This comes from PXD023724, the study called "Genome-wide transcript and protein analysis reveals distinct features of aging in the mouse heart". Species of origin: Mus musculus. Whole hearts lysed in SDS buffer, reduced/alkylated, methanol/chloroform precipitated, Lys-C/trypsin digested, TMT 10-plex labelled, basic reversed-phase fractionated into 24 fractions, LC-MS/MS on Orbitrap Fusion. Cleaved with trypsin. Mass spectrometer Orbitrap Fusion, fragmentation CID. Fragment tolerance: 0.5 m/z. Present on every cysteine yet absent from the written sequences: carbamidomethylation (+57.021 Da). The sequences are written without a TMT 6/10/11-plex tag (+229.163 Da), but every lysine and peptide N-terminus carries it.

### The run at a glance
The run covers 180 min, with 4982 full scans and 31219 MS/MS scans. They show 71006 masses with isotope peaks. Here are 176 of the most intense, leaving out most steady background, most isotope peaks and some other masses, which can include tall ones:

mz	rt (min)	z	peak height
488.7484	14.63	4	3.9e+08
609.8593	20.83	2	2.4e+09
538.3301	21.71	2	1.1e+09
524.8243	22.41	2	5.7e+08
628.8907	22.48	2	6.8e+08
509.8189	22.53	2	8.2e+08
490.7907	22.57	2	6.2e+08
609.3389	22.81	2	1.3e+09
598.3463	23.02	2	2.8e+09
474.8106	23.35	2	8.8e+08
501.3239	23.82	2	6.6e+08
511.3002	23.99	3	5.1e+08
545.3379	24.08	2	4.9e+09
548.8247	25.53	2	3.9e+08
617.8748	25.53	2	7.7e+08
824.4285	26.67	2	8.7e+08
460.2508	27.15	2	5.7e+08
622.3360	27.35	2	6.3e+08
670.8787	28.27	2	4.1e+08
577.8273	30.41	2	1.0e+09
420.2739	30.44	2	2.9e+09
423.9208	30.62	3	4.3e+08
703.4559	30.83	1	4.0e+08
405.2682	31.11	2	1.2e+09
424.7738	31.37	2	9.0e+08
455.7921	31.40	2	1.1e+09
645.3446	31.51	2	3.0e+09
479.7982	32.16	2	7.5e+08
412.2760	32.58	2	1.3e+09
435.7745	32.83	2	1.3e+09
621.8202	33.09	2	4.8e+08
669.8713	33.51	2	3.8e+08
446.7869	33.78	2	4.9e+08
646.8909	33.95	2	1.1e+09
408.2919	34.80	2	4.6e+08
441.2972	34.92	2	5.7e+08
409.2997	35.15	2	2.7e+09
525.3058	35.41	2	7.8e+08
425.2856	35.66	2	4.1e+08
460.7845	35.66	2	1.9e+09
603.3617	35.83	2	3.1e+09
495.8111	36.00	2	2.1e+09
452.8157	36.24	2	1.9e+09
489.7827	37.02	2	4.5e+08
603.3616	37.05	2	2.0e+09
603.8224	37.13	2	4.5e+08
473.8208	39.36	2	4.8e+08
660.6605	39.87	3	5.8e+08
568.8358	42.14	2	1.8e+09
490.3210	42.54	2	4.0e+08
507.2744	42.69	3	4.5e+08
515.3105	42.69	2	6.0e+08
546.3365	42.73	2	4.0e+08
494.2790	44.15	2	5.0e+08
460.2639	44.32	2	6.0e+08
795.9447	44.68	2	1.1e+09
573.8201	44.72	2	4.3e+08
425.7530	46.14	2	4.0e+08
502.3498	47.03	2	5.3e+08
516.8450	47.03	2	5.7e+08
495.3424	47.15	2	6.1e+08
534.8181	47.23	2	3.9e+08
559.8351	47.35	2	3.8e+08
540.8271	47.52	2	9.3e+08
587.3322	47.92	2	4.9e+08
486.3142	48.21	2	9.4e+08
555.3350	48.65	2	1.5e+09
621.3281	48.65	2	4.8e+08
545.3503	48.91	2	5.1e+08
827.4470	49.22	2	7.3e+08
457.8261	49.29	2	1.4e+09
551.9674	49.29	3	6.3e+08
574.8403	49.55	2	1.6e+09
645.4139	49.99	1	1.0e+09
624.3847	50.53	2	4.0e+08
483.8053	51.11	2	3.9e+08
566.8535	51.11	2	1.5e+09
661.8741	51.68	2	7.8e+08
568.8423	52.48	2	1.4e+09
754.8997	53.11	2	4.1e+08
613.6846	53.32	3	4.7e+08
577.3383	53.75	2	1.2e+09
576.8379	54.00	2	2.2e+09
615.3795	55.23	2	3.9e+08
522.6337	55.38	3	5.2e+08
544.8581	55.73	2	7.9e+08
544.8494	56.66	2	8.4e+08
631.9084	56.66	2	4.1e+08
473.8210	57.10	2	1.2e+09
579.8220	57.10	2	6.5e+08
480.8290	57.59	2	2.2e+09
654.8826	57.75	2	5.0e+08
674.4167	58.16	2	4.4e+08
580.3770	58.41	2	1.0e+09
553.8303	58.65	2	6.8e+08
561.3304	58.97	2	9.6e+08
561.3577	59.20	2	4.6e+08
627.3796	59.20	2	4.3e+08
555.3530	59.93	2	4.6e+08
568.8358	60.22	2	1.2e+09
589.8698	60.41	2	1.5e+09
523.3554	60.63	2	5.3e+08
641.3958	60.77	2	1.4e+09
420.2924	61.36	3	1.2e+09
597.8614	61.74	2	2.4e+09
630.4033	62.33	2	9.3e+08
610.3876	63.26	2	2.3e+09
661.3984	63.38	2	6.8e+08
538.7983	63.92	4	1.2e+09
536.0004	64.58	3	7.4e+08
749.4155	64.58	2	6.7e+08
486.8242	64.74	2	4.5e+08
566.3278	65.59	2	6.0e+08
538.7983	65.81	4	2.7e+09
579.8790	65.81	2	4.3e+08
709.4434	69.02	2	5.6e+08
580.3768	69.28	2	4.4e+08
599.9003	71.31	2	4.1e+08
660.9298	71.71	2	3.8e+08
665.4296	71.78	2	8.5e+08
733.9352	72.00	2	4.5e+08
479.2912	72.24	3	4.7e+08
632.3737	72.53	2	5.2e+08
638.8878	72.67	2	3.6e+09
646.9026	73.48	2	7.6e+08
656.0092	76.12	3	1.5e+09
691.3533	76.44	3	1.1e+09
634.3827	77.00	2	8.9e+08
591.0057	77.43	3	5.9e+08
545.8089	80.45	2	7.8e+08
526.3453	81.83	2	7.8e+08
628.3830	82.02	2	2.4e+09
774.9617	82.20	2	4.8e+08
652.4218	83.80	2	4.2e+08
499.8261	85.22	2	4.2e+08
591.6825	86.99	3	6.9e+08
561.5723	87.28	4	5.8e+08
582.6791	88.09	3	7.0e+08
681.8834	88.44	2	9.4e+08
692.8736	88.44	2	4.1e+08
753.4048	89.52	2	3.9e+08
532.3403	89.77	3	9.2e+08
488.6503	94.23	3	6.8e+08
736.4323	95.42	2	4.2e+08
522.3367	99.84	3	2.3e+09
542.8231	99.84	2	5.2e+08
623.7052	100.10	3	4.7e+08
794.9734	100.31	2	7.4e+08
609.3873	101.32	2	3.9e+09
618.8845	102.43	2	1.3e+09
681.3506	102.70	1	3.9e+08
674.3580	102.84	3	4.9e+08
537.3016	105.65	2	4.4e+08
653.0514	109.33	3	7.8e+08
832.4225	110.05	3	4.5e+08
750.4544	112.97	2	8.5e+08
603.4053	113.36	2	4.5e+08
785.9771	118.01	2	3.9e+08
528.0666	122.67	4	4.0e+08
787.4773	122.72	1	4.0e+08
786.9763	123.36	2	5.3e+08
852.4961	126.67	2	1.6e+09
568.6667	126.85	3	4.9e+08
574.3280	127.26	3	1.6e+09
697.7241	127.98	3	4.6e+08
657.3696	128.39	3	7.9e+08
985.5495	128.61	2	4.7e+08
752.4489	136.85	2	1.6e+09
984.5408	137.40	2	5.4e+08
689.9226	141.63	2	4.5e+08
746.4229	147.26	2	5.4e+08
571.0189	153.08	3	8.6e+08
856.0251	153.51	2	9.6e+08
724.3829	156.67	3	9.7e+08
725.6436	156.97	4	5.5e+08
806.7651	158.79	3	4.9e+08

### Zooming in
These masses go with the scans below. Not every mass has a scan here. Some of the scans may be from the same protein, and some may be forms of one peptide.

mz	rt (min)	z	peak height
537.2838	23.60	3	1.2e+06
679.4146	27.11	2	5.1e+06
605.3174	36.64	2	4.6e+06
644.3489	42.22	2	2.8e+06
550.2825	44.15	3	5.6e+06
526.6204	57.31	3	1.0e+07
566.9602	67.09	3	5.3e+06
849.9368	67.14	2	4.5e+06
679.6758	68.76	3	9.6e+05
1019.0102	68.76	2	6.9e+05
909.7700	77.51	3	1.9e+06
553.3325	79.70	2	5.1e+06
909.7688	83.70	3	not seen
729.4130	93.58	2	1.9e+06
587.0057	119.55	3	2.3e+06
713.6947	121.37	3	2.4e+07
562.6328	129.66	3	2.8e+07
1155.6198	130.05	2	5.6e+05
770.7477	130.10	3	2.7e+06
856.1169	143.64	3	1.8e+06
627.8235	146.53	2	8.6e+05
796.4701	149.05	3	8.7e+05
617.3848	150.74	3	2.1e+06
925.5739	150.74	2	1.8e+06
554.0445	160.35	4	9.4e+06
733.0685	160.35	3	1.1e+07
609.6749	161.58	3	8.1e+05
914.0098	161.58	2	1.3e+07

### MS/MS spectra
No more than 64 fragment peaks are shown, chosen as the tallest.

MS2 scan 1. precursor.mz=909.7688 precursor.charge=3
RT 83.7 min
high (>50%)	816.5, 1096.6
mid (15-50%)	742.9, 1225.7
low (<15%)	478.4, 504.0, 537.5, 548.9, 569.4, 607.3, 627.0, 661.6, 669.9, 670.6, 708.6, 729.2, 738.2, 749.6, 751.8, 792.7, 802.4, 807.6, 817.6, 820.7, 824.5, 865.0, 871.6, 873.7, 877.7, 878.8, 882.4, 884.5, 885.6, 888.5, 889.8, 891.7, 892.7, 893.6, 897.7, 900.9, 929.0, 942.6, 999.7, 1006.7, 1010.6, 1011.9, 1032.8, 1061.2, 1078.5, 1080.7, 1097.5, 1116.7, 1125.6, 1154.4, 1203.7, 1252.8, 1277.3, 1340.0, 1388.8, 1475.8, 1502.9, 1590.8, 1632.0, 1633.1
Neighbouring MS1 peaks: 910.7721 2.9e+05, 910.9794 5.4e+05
Interpretation: VAHIVAGEMDSYEPGAYTEGVM(+15.99)R
Conf.: firm
Runners-up: none in contention
From: Catenin alpha-3 (Ctnna3, Q65CL1)
Peak identities: y4 478.4; b8++ 504.0; b3 537.5; y10++ 548.9; b9++ 569.4; b10++ 627.0; b11++ 670.6; y6 708.6; b12-H2O++ 742.9; b5 749.6; b13-H2O++ 807.6; b13++ 816.5; b6 820.7; b14++ 865.0; y7 871.6; b7 877.7; b7 13C 878.8; b15++ 893.6; b16++ 929.0; y8 942.6; y9 999.7; b8 1006.7; b17++ 1010.6; y10 1096.6; y10 13C 1097.5; b19-H2O++ 1116.7; b19++ 1125.6; b21++ 1203.7; y11 1225.7; b10 1252.8; b22++ 1277.3; y12 1388.8; y13 1475.8; b12 1502.9; y14 1590.8; b13 1632.0; b13 13C 1633.1

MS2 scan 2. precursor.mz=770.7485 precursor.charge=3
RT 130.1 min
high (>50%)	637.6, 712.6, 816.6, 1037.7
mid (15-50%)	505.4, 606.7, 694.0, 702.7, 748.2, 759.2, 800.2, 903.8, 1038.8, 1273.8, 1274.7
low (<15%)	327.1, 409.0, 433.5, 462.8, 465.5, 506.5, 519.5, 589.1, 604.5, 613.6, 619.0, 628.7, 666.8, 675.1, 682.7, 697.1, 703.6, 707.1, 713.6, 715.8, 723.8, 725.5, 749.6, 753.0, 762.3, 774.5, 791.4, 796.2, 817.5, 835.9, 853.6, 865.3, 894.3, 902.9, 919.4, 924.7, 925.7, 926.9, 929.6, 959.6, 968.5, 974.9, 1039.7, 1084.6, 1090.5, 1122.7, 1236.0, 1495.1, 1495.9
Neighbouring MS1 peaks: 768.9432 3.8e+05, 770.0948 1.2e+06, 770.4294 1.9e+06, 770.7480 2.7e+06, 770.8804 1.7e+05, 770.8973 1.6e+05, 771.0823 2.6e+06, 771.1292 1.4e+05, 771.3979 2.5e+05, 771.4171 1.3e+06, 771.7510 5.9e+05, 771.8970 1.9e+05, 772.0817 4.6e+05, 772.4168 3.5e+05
Interpretation: VVGQVPDLPSCLPLTDNTR
Conf.: firm
Runners-up: none in contention
From: Protein unc-45 homolog B (Unc45b, Q8CGY6)
Peak identities: y7++ 409.0; y8++ 465.5; y4 505.4; y4 13C 506.5; b8++ 519.5; y10++ 589.1; b4 613.6; y11++ 637.6; b11-H2O++ 682.7; y12++ 694.0; b5 712.6; b5 13C 713.6; b12++ 748.2; y14++ 800.2; y7 816.6; y7 13C 817.5; b15++ 903.8; b7 924.7; b7 13C 925.7; y8 929.6; b8 1037.7; b8 13C 1038.8; y11 1273.8; y11 13C 1274.7; b12 1495.1

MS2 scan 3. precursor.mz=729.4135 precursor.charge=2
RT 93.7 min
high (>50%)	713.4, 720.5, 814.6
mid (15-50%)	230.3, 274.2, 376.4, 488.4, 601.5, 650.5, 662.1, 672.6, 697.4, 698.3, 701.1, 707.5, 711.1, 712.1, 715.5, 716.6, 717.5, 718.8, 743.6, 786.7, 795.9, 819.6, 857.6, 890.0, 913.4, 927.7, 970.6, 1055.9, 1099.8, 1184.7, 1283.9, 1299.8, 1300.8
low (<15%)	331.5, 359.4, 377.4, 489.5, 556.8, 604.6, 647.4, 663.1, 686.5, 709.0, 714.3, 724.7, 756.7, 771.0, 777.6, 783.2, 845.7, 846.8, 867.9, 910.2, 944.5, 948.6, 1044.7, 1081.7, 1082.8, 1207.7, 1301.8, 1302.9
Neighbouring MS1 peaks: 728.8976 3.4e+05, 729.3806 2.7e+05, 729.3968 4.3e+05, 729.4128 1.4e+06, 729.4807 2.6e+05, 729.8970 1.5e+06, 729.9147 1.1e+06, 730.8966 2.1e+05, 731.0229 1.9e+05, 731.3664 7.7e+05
Interpretation: EELAAALQEVR
Conf.: firm
Runners-up: none in contention
From: Catenin alpha-3 (Ctnna3, Q65CL1)
Peak identities: y2 274.2; a1 331.5; b1 359.4; b2 488.4; b2 13C 489.5; b3 601.5; b4 672.6; y6 715.5; y6 13C 716.6; prec-H2O++ 720.5; b5 743.6; y7 786.7; b6 814.6; y8 857.6; b7 927.7; y9 970.6; y10-H2O 1081.7; y10 1099.8; b9 1184.7; b10 1283.9

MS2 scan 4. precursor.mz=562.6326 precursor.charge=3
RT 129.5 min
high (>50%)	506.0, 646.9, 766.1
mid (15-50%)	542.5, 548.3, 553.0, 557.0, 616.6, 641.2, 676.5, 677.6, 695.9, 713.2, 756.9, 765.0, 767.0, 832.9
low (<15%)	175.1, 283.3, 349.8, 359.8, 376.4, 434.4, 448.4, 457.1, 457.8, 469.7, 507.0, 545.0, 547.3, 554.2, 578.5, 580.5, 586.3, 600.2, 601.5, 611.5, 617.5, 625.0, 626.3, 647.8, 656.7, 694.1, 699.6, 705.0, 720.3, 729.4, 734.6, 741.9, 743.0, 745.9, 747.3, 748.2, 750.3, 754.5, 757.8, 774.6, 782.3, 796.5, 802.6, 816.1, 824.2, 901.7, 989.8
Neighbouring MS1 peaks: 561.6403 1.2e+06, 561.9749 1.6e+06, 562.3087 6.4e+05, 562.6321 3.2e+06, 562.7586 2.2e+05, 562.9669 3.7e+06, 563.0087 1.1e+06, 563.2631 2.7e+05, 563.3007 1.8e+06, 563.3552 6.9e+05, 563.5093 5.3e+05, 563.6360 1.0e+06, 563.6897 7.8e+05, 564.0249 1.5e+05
Interpretation: AFPAWADTSILSR + a sodium ion in place of a proton (+21.982 Da) (site open)
Conf.: tentative
Runners-up: none in contention
From: Methylmalonate-semialdehyde/malonate-semialdehyde dehydrogenase [acylating], mitochondrial (Aldh6a1, Q9EQ20), if the peptide is right
Peak identities: y1 175.1; b2 448.4; b7++ 506.0; b8-H2O++ 547.3; b4 616.6; b4 13C 617.5; b10++ 656.7; y6 676.5; y6 13C 677.6; b11++ 713.2; b12++ 756.9; b5 802.6

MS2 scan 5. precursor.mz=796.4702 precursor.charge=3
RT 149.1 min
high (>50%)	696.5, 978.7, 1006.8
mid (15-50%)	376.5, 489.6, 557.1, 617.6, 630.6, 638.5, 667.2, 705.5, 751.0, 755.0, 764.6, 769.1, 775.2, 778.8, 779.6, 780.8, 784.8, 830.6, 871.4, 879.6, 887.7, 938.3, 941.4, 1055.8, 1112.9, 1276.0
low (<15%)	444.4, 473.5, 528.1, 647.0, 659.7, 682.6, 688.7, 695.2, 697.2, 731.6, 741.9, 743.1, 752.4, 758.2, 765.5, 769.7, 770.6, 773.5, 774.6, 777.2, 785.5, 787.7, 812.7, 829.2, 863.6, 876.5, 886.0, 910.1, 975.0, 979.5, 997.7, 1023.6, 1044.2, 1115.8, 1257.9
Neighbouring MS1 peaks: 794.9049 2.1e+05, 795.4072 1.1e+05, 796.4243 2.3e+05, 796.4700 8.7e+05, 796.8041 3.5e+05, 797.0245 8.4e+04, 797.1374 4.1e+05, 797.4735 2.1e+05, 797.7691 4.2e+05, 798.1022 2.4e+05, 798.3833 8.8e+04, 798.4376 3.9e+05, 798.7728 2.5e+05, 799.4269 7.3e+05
Interpretation: TVTVTVGPAGPTVVDFQLK
Conf.: firm
Runners-up: none in contention
From: Carboxypeptidase N catalytic chain (Cpn1, Q9JJN5)
Peak identities: y1 376.5; y2 489.6; b10++ 557.1; y3 617.6; b4 630.6; y9++ 638.5; y10++ 667.2; b13-H2O++ 696.5; b13++ 705.5; b5 731.6; y12++ 751.0; b14++ 755.0; y4 764.6; y4 13C 765.5; y13-H2O++ 770.6; y14++ 829.2; b6 830.6; y5 or y15++ 879.6; b16++ 886.0; b7 887.7; b17-H2O++ 941.4; y6 978.7; b18-H2O++ 997.7; b18++ 1006.8; b9 1055.8; b10 1112.9; y9-H2O 1257.9; y9 1276.0

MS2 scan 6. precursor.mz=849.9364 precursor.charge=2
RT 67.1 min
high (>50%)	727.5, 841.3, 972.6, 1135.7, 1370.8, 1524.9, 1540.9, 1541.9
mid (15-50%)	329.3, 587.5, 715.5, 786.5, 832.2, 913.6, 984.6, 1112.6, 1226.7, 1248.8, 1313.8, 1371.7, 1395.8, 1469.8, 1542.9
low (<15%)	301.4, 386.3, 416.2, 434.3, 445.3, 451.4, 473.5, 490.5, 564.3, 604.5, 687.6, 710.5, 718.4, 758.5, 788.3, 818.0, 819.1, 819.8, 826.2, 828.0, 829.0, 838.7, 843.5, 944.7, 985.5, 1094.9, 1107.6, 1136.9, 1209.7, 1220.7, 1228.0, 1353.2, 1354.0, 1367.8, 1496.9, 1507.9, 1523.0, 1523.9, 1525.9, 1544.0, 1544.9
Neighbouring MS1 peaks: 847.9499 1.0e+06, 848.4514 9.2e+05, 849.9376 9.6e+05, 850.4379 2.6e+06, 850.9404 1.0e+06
Interpretation: VGSNQAGEYIFER
Conf.: firm
Runners-up: none in contention
From: Methylmalonate-semialdehyde/malonate-semialdehyde dehydrogenase [acylating], mitochondrial (Aldh6a1, Q9EQ20)
Peak identities: a1 301.4; b1 329.3; b2 386.3; y3-NH3 434.3; a3 445.3; y3 451.4; b3 473.5; b4 587.5; a5 687.6; y5-NH3 710.5; b5 715.5; y5 727.5; a6 758.5; b6 786.5; prec-H2O++ 841.3; b7 843.5; y7 913.6; a8 944.7; b8 972.6; y8 984.6; y8 13C 985.5; y9 1112.6; b9 1135.7; y10-NH3 1209.7; a10 1220.7; y10 1226.7; b10 1248.8; y11 1313.8; a11 1367.8; y12 1370.8; y12 13C 1371.7; b11 1395.8; a12 1496.9; b12-NH3 1507.9; b12 1524.9; b12 13C 1525.9

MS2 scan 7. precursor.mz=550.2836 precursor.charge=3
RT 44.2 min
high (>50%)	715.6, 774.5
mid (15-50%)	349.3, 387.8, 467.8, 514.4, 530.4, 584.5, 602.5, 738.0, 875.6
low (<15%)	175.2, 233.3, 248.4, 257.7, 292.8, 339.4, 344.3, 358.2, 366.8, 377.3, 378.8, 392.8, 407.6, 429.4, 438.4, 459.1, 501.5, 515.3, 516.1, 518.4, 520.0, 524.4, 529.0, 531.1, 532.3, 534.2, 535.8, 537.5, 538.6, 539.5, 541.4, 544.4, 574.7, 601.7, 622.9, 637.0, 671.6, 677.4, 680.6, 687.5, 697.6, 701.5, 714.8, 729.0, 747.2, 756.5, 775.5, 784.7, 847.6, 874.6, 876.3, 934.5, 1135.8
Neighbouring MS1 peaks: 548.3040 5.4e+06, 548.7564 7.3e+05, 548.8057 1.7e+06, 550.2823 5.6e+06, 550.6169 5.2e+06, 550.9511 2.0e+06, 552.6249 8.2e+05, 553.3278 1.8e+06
Interpretation: GTLTLCPYHSDR
Conf.: firm
Runners-up: none in contention
From: 26S proteasome non-ATPase regulatory subunit 2 (Psmd2, Q8VDM4)
Peak identities: y1 175.2; y4++ 257.7; y3 377.3; y6-H2O++ 378.8; y6++ 387.8; b6++ 438.4; y7-H2O++ 459.1; y7++ 467.8; b3 501.5; y4 514.4; y4 13C 515.3; y8++ 524.4; prec-H2O+++ 544.4; b4-H2O 584.5; b4 602.5; b9++ 637.0; y5 677.4; b10++ 680.6; b5-H2O 697.6; b5 715.6; b11-H2O++ 729.0; b11++ 738.0; y6-H2O 756.5; y6 774.5; y6 13C 775.5; b6 875.6; y7 934.5; b8 1135.8

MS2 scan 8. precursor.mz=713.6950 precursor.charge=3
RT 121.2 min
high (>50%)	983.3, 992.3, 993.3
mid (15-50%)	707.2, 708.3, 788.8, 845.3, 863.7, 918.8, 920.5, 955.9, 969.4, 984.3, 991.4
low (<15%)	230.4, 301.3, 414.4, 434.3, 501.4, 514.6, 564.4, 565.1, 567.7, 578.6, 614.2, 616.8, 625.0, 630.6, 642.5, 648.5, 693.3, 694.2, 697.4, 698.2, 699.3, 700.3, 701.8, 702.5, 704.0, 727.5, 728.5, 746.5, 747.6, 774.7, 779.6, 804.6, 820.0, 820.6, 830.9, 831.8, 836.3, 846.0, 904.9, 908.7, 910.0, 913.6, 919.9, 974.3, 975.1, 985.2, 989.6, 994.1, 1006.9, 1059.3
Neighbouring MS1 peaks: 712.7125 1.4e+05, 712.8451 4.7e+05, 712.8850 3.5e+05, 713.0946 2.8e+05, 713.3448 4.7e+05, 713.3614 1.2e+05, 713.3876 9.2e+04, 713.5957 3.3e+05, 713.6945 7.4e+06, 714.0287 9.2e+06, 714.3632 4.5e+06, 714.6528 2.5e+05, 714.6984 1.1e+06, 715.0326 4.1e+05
Interpretation: AISFVGSNQAGEYIFER + a sodium ion in place of a proton (+21.982 Da) (site open)
Conf.: good
Runners-up: none in contention
From: Methylmalonate-semialdehyde/malonate-semialdehyde dehydrogenase [acylating], mitochondrial (Aldh6a1, Q9EQ20)
Peak identities: b1 301.3; b2 414.4; y3-NH3 434.3; b3 501.4; y4 564.4; y10++ 625.0; b4 648.5; b12-H2O++ 698.2; b12++ 707.2; y5 727.5; y5 13C 728.5; y13++ 746.5; b5 747.6; b13++ 788.8; b6 804.6; y14++ 820.0; b14++ 845.3; y15++ 863.7; b15++ 918.8; b16++ 983.3

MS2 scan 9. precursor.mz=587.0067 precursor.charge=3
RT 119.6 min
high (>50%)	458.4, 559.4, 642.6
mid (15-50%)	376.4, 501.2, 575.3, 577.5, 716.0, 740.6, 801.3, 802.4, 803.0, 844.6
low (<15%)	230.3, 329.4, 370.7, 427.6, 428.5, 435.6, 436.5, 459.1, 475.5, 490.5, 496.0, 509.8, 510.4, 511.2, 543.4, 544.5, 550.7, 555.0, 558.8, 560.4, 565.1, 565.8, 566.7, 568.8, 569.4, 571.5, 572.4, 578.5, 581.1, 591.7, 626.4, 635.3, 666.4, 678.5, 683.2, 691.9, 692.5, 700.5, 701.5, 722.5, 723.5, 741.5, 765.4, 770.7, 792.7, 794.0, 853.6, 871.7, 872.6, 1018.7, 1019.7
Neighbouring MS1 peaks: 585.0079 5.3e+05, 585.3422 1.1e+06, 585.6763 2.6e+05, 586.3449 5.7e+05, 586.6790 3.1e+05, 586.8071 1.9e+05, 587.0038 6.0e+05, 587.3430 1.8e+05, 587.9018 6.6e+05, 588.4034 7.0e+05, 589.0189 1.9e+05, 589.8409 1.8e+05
Interpretation: unidentified

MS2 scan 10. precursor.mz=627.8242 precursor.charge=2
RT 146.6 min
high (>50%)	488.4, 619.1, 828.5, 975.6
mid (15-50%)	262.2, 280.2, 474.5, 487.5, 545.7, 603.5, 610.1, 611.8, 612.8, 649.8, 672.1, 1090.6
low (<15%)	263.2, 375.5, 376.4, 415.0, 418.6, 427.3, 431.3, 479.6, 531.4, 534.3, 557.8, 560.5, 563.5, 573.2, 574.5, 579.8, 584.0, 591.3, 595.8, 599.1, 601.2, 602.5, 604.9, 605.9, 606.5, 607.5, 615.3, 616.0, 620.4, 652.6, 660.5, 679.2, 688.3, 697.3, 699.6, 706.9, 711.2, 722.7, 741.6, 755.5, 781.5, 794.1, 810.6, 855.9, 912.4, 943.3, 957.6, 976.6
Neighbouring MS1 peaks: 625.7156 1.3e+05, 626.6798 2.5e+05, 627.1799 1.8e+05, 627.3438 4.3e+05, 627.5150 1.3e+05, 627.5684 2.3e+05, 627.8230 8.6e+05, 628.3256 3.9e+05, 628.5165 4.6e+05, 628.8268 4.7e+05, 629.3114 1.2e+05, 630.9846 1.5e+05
Interpretation: IMEGPAFNF
Conf.: firm
Runners-up: none in contention
From: Pyruvate dehydrogenase E1 component subunit beta, mitochondrial (Pdhb, Q9D051)
Peak identities: y2-H2O 262.2; y2 280.2; y3 427.3; b2 474.5; b3 603.5; prec-H2O++ 619.1; y6 652.6; b4 660.5; y7 781.5; b6-H2O 810.6; b6 828.5; y8 912.4; b7-H2O 957.6; b7 975.6; b7 13C 976.6

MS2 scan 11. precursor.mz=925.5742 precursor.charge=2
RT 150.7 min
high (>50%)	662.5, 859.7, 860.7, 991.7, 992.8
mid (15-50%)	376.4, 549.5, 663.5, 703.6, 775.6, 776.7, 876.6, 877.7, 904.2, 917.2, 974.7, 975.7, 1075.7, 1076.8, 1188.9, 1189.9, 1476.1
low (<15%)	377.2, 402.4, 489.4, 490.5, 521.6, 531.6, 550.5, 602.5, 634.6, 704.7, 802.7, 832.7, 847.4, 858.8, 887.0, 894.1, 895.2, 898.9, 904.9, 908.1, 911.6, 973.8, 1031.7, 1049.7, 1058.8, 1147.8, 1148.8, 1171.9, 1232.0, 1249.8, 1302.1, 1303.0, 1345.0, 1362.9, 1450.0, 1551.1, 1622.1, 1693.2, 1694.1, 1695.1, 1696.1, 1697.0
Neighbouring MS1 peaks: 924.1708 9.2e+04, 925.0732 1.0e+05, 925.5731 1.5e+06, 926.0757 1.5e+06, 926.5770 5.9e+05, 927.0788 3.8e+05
Interpretation: ATFIITN(+0.98)GVTLLK
Conf.: firm
Runners-up: none in contention
From: Protein unc-45 homolog B (Unc45b, Q8CGY6)
Peak identities: y1 376.4; y1 13C 377.2; b2 402.4; y2 489.4; y2 13C 490.5; a3 521.6; b3-H2O 531.6; b3 549.5; b3 13C 550.5; y3 602.5; a4 634.6; b4 662.5; b4 13C 663.5; y4 703.6; b5 775.6; y5 802.7; y6 859.7; b6 876.6; b7-H2O 973.8; y7 974.7; b7 991.7; b8-NH3 1031.7; y8-NH3 1058.8; y8 1075.7; b9 1147.8; y9-NH3 1171.9; y9 1188.9; y10 1302.1; b11-NH3 1345.0

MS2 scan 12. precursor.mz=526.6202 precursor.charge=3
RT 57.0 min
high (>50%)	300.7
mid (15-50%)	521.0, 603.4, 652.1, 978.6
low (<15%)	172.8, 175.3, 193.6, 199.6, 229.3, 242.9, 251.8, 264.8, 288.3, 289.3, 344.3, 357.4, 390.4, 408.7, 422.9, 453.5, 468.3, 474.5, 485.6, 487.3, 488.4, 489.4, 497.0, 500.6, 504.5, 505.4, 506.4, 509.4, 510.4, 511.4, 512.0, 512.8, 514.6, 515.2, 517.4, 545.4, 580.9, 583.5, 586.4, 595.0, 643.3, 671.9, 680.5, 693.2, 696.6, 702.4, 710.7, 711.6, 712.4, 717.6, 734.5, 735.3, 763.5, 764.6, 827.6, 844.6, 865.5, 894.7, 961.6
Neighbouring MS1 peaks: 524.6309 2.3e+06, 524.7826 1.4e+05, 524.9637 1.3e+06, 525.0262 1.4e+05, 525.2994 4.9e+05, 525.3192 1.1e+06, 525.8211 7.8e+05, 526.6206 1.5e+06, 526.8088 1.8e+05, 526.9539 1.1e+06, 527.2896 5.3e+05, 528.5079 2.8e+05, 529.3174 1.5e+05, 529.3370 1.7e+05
Interpretation: RVDLMMNVNTR
Conf.: firm
Runners-up: none in contention
From: Hydroxysteroid dehydrogenase-like protein 2 (Hsdl2, Q2TPA8)
Peak identities: y1 175.3; b3++ 300.7; y3 390.4; b5++ 422.9; b6++ 488.4; prec-H2O+++ 521.0; b7++ 545.4; b3-NH3 583.5; b8++ 595.0; y5 603.4; b9++ 652.1; b10++ 702.4; y6 734.5; y6 13C 735.3; b5 844.6; y7 865.5; y8 978.6

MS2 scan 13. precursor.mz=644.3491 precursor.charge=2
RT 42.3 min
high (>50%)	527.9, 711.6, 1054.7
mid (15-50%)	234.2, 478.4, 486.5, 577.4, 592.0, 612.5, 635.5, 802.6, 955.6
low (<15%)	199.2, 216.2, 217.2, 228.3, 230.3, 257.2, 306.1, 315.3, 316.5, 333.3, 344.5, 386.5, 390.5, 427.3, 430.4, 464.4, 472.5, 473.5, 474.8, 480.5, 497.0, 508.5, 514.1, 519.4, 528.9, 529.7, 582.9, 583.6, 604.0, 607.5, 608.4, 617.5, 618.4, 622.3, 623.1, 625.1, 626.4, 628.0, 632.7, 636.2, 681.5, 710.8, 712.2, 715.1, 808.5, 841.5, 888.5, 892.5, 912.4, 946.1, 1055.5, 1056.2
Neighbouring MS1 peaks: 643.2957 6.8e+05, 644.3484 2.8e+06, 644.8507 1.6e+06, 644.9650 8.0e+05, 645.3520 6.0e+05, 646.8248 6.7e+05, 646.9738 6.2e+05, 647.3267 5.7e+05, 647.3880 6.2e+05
Interpretation: QQPQPFVQS
Conf.: firm
Runners-up: none in contention
From: Hydroxysteroid dehydrogenase-like protein 2 (Hsdl2, Q2TPA8)
Peak identities: y2-H2O 216.2; y2 234.2; y3-H2O 315.3; y3 333.3; b2 486.5; y5 577.4; prec-H2O++ 635.5; b4 711.6; y7 802.6; b6 955.6; b7 1054.7

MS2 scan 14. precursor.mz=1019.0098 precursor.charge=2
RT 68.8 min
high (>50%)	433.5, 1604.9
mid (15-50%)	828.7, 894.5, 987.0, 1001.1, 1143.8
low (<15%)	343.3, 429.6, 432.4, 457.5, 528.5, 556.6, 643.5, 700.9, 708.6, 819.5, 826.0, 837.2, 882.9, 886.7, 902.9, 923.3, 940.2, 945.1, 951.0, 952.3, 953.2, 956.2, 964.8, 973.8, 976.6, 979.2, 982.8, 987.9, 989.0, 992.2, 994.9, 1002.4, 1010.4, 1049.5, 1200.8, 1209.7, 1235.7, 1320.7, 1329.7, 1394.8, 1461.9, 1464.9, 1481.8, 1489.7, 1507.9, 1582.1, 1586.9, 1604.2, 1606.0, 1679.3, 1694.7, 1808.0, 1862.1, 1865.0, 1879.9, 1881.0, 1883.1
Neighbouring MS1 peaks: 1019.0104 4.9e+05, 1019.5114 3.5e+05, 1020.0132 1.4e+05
Interpretation: INVSGQWEGECN(+0.98)GK
Conf.: firm
Runners-up: none in contention
From: Adapter molecule crk (Crk, Q64010)
Peak identities: b1 343.3; a2 429.6; y2 433.5; b2 457.5; a3 528.5; b3 556.6; b4 643.5; y4 708.6; y5-H2O 819.5; b6 828.7; y6 894.5; prec-H2O++ 1010.4; b8 1143.8; b9 1200.8; y8 1209.7; y9-NH3 1320.7; b10 1329.7; y10 1394.8; a11 1461.9; y11 1481.8; b11 1489.7; b12-H2O 1586.9; b12 1604.9; b12 13C 1606.0

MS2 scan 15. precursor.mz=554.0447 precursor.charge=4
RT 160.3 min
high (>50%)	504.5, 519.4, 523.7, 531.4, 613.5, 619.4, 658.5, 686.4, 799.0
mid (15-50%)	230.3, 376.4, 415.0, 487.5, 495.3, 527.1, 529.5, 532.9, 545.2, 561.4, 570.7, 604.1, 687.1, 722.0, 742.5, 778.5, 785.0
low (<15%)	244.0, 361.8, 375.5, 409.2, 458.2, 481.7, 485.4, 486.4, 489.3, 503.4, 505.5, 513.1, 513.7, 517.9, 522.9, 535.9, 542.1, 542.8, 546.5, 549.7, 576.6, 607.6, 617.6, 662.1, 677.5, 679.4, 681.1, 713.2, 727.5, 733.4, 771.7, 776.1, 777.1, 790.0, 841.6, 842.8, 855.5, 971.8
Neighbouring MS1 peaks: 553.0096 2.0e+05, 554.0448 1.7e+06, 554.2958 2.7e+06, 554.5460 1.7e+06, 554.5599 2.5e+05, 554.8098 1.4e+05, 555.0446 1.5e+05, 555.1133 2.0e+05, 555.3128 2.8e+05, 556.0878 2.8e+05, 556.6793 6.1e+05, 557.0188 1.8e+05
Interpretation: no confident match

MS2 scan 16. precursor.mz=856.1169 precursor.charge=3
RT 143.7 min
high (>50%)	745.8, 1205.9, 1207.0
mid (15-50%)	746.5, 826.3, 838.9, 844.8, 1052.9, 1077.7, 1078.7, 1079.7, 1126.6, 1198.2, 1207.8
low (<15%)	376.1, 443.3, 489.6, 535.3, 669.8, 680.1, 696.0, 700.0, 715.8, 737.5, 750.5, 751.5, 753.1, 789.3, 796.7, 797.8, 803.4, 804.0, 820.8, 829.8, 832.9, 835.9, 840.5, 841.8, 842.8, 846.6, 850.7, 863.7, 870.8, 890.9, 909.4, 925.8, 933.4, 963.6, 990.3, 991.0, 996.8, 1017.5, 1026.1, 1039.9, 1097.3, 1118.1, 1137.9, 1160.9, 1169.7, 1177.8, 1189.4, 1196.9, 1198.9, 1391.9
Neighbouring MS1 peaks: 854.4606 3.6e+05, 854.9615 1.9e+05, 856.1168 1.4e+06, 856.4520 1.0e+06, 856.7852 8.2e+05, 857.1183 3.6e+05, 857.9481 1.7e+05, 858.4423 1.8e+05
Interpretation: no peptide assigned

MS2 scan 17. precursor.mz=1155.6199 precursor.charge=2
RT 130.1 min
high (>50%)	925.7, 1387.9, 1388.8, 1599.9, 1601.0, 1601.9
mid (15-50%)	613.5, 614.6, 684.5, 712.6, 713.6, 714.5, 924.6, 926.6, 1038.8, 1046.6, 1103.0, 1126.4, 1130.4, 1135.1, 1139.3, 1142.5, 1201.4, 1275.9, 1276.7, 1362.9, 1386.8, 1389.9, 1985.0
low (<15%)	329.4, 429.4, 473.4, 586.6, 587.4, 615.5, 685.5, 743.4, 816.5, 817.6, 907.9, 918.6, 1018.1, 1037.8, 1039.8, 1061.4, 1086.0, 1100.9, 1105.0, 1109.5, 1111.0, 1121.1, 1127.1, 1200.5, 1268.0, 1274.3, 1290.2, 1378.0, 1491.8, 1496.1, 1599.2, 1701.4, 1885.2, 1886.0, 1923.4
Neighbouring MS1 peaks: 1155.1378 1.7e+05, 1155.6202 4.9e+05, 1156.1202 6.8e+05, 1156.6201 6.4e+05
Same neutral mass as scan 2, at another charge and at about the same time. The peaks in common include that scan's b4, b5, b7, b8 and y7.
Interpretation: VVGQVPDLPSCLPLTDNTR
Conf.: good
Runners-up: none in contention
From: Protein unc-45 homolog B (Unc45b, Q8CGY6)
Peak identities: b1 329.4; b4 613.5; a5 684.5; b5 712.6; y7 816.5; b7 924.6; b8 1037.8; y12 1386.8

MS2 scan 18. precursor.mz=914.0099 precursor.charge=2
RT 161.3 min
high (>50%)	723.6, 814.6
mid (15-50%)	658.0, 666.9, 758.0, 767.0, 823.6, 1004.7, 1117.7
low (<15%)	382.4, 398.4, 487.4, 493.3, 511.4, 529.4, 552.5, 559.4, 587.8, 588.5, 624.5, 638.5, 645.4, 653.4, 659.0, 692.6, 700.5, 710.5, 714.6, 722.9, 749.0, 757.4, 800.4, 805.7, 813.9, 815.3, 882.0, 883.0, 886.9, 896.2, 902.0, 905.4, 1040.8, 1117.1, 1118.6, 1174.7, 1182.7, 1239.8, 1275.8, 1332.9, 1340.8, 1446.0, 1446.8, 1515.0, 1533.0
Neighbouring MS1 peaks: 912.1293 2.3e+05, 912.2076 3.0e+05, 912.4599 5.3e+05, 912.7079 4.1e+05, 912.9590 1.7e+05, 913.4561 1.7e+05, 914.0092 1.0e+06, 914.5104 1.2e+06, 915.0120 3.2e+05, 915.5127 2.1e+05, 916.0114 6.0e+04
Interpretation: TGVTGPYVLGTGLSLY
Conf.: firm
Runners-up: none in contention
From: ATP synthase peripheral stalk subunit b, mitochondrial (Atp5pb, Q9CQQ7)
Peak identities: b3 487.4; b4 588.5; y6 653.4; y7-H2O 692.6; y7 710.5; a6 714.6; y8-H2O 805.7; y8 823.6; b8 1004.7; b9 1117.7; b9 13C 1118.6; b10 1174.7; y12 1239.8; b11 1275.8; b12 1332.9; y13 1340.8; b13 1446.0; b13 13C 1446.8; b14-H2O 1515.0; b14 1533.0

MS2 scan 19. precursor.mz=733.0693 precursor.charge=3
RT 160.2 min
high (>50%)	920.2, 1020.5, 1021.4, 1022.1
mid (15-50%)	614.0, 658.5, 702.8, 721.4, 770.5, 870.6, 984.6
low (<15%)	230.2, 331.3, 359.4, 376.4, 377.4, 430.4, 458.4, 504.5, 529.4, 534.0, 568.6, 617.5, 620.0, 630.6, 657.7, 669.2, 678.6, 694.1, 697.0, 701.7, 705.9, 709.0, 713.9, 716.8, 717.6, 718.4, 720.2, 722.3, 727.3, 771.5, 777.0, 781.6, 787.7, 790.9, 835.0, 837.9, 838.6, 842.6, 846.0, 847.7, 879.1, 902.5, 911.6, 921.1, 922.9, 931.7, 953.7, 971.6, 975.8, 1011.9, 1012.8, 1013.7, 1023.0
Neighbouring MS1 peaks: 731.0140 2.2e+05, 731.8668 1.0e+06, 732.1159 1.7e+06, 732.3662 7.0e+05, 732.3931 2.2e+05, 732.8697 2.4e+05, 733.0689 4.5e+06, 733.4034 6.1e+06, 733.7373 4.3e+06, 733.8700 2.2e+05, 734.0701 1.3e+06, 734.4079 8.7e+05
Interpretation: unknown

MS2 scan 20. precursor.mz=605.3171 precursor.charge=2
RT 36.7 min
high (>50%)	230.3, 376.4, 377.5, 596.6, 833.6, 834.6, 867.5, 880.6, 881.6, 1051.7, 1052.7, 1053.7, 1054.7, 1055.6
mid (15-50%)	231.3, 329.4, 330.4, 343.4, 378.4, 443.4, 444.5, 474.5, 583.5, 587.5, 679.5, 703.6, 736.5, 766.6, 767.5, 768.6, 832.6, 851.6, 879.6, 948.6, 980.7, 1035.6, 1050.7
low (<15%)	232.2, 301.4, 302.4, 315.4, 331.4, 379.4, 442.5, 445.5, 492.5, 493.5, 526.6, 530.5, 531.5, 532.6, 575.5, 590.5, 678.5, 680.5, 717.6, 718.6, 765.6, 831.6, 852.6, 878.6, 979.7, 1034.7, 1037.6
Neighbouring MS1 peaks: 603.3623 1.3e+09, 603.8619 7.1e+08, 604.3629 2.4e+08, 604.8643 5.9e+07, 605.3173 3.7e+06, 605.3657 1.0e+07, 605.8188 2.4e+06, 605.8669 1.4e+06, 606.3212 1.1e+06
Interpretation: LMTQMNSR
Conf.: firm
Runners-up: none in contention
From: Hydroxysteroid dehydrogenase-like protein 2 (Hsdl2, Q2TPA8)
Peak identities: a1 315.4; b1 343.4; y3 376.4; b2 474.5; b3 575.5; prec-H2O++ 596.6; b4 703.6; y6 736.5; b5 834.6; y7 867.5; b6 948.6; b7 1035.6

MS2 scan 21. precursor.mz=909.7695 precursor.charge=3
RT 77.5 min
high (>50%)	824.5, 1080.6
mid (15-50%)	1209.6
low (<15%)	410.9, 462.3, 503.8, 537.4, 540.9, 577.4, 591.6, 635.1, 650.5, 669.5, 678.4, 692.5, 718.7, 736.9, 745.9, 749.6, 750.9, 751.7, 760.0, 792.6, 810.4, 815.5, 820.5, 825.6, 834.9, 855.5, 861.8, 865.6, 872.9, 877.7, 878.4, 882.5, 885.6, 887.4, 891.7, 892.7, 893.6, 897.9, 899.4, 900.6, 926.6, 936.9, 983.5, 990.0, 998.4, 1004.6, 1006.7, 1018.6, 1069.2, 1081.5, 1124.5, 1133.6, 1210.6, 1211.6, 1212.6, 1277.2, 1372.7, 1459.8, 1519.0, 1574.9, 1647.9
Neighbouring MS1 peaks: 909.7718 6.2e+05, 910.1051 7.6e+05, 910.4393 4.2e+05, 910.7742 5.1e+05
The same precursor as scan 1, but 6 min earlier. A modification may sit on another residue here, which would move the fragments between the two sites. The peaks in common include scan 1's b3, b5, b6, b7, b8 and b22++.
Interpretation: VAHIVAGEM(+15.99)DSYEPGAYTEGVMR
Conf.: firm
Runners-up: none in contention
From: Catenin alpha-3 (Ctnna3, Q65CL1)
Peak identities: b6++ 410.9; y4 462.3; b3 537.4; y10++ 540.9; b9++ 577.4; b10++ 635.1; b4 650.5; b11-H2O++ 669.5; y6 692.5; b5 749.6; b12-H2O++ 750.9; b12++ 760.0; a6 792.6; b13-H2O++ 815.5; b6 820.5; b13++ 824.5; y7 855.5; b14++ 872.9; b7 877.7; b15-H2O++ 892.7; y8 926.6; b16++ 936.9; y9 983.5; y18++ 990.0; b8 1006.7; b17++ 1018.6; b18++ 1069.2; y10 1080.6; y10 13C 1081.5; b19++ 1133.6; y11 1209.6; y11 13C 1210.6; b21++ 1211.6; b22++ 1277.2; y12 1372.7; y13 1459.8; y14 1574.9; b13 1647.9

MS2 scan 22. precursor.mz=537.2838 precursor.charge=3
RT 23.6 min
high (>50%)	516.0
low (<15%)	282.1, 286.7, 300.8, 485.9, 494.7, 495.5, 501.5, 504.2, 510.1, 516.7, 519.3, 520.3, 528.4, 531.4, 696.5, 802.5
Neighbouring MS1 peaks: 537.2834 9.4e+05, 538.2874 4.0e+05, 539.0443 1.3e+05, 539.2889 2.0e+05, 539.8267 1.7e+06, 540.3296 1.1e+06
Interpretation: RVDLM(+15.99)M(+15.99)NVNTR
Conf.: tentative
Runners-up: none in contention
From: Hydroxysteroid dehydrogenase-like protein 2 (Hsdl2, Q2TPA8), if the peptide is right
Peak identities: b3++ 300.8; prec-H2O+++ 531.4

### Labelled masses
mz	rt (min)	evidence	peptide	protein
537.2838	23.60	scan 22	RVDLM(+15.99)M(+15.99)NVNTR (uncertain)	Hsdl2, if the peptide is right
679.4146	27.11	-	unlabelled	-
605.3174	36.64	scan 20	LMTQMNSR	Hsdl2
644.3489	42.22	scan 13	QQPQPFVQS	Hsdl2
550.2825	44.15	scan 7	GTLTLCPYHSDR	Psmd2
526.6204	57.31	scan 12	RVDLMMNVNTR	Hsdl2
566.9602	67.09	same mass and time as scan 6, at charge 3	VGSNQAGEYIFER	Aldh6a1
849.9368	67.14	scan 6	VGSNQAGEYIFER	Aldh6a1
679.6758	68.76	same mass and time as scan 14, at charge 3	INVSGQWEGECN(+0.98)GK	Crk
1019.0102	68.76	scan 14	INVSGQWEGECN(+0.98)GK	Crk
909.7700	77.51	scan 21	VAHIVAGEM(+15.99)DSYEPGAYTEGVMR	Ctnna3
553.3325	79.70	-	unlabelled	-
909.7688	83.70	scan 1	VAHIVAGEMDSYEPGAYTEGVM(+15.99)R	Ctnna3
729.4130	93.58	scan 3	EELAAALQEVR	Ctnna3
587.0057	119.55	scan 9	unlabelled	-
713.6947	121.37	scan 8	AISFVGSNQAGEYIFER with a sodium ion in place of a proton (+21.982 Da); the site is not settled	Aldh6a1
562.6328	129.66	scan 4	AFPAWADTSILSR with a sodium ion in place of a proton (+21.982 Da); the site is not settled (only a guess)	Aldh6a1, if the peptide is right
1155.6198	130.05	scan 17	VVGQVPDLPSCLPLTDNTR	Unc45b
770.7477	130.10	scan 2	VVGQVPDLPSCLPLTDNTR	Unc45b
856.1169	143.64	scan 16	unlabelled	-
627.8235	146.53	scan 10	IMEGPAFNF	Pdhb
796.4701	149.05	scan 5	TVTVTVGPAGPTVVDFQLK	Cpn1
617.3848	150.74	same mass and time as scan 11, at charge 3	ATFIITN(+0.98)GVTLLK	Unc45b
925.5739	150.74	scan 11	ATFIITN(+0.98)GVTLLK	Unc45b
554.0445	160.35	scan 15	unlabelled	-
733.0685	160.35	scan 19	unlabelled	-
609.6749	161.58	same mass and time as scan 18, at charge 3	TGVTGPYVLGTGLSLY	Atp5pb
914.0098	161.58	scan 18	TGVTGPYVLGTGLSLY	Atp5pb

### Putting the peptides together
- Scans 1, 3 and 21: 2 peptides of Catenin alpha-3 (Ctnna3, Q65CL1). These scans cover residues 85-95 and 547-569 of its 895 residues.
- Scans 2, 11 and 17: 2 peptides of Protein unc-45 homolog B (Unc45b, Q8CGY6). These scans cover residues 334-352 and 455-467 of its 931 residues.
- Scans 6 and 8: 2 peptides of Methylmalonate-semialdehyde/malonate-semialdehyde dehydrogenase [acylating], mitochondrial (Aldh6a1, Q9EQ20). These scans cover residues 256-272 of its 535 residues. Scan 4 may belong here too.
- Scans 12, 13 and 20: 3 peptides of Hydroxysteroid dehydrogenase-like protein 2 (Hsdl2, Q2TPA8). These scans cover residues 117-127, 363-371 and 482-489 of its 490 residues. Scan 22 may belong here too.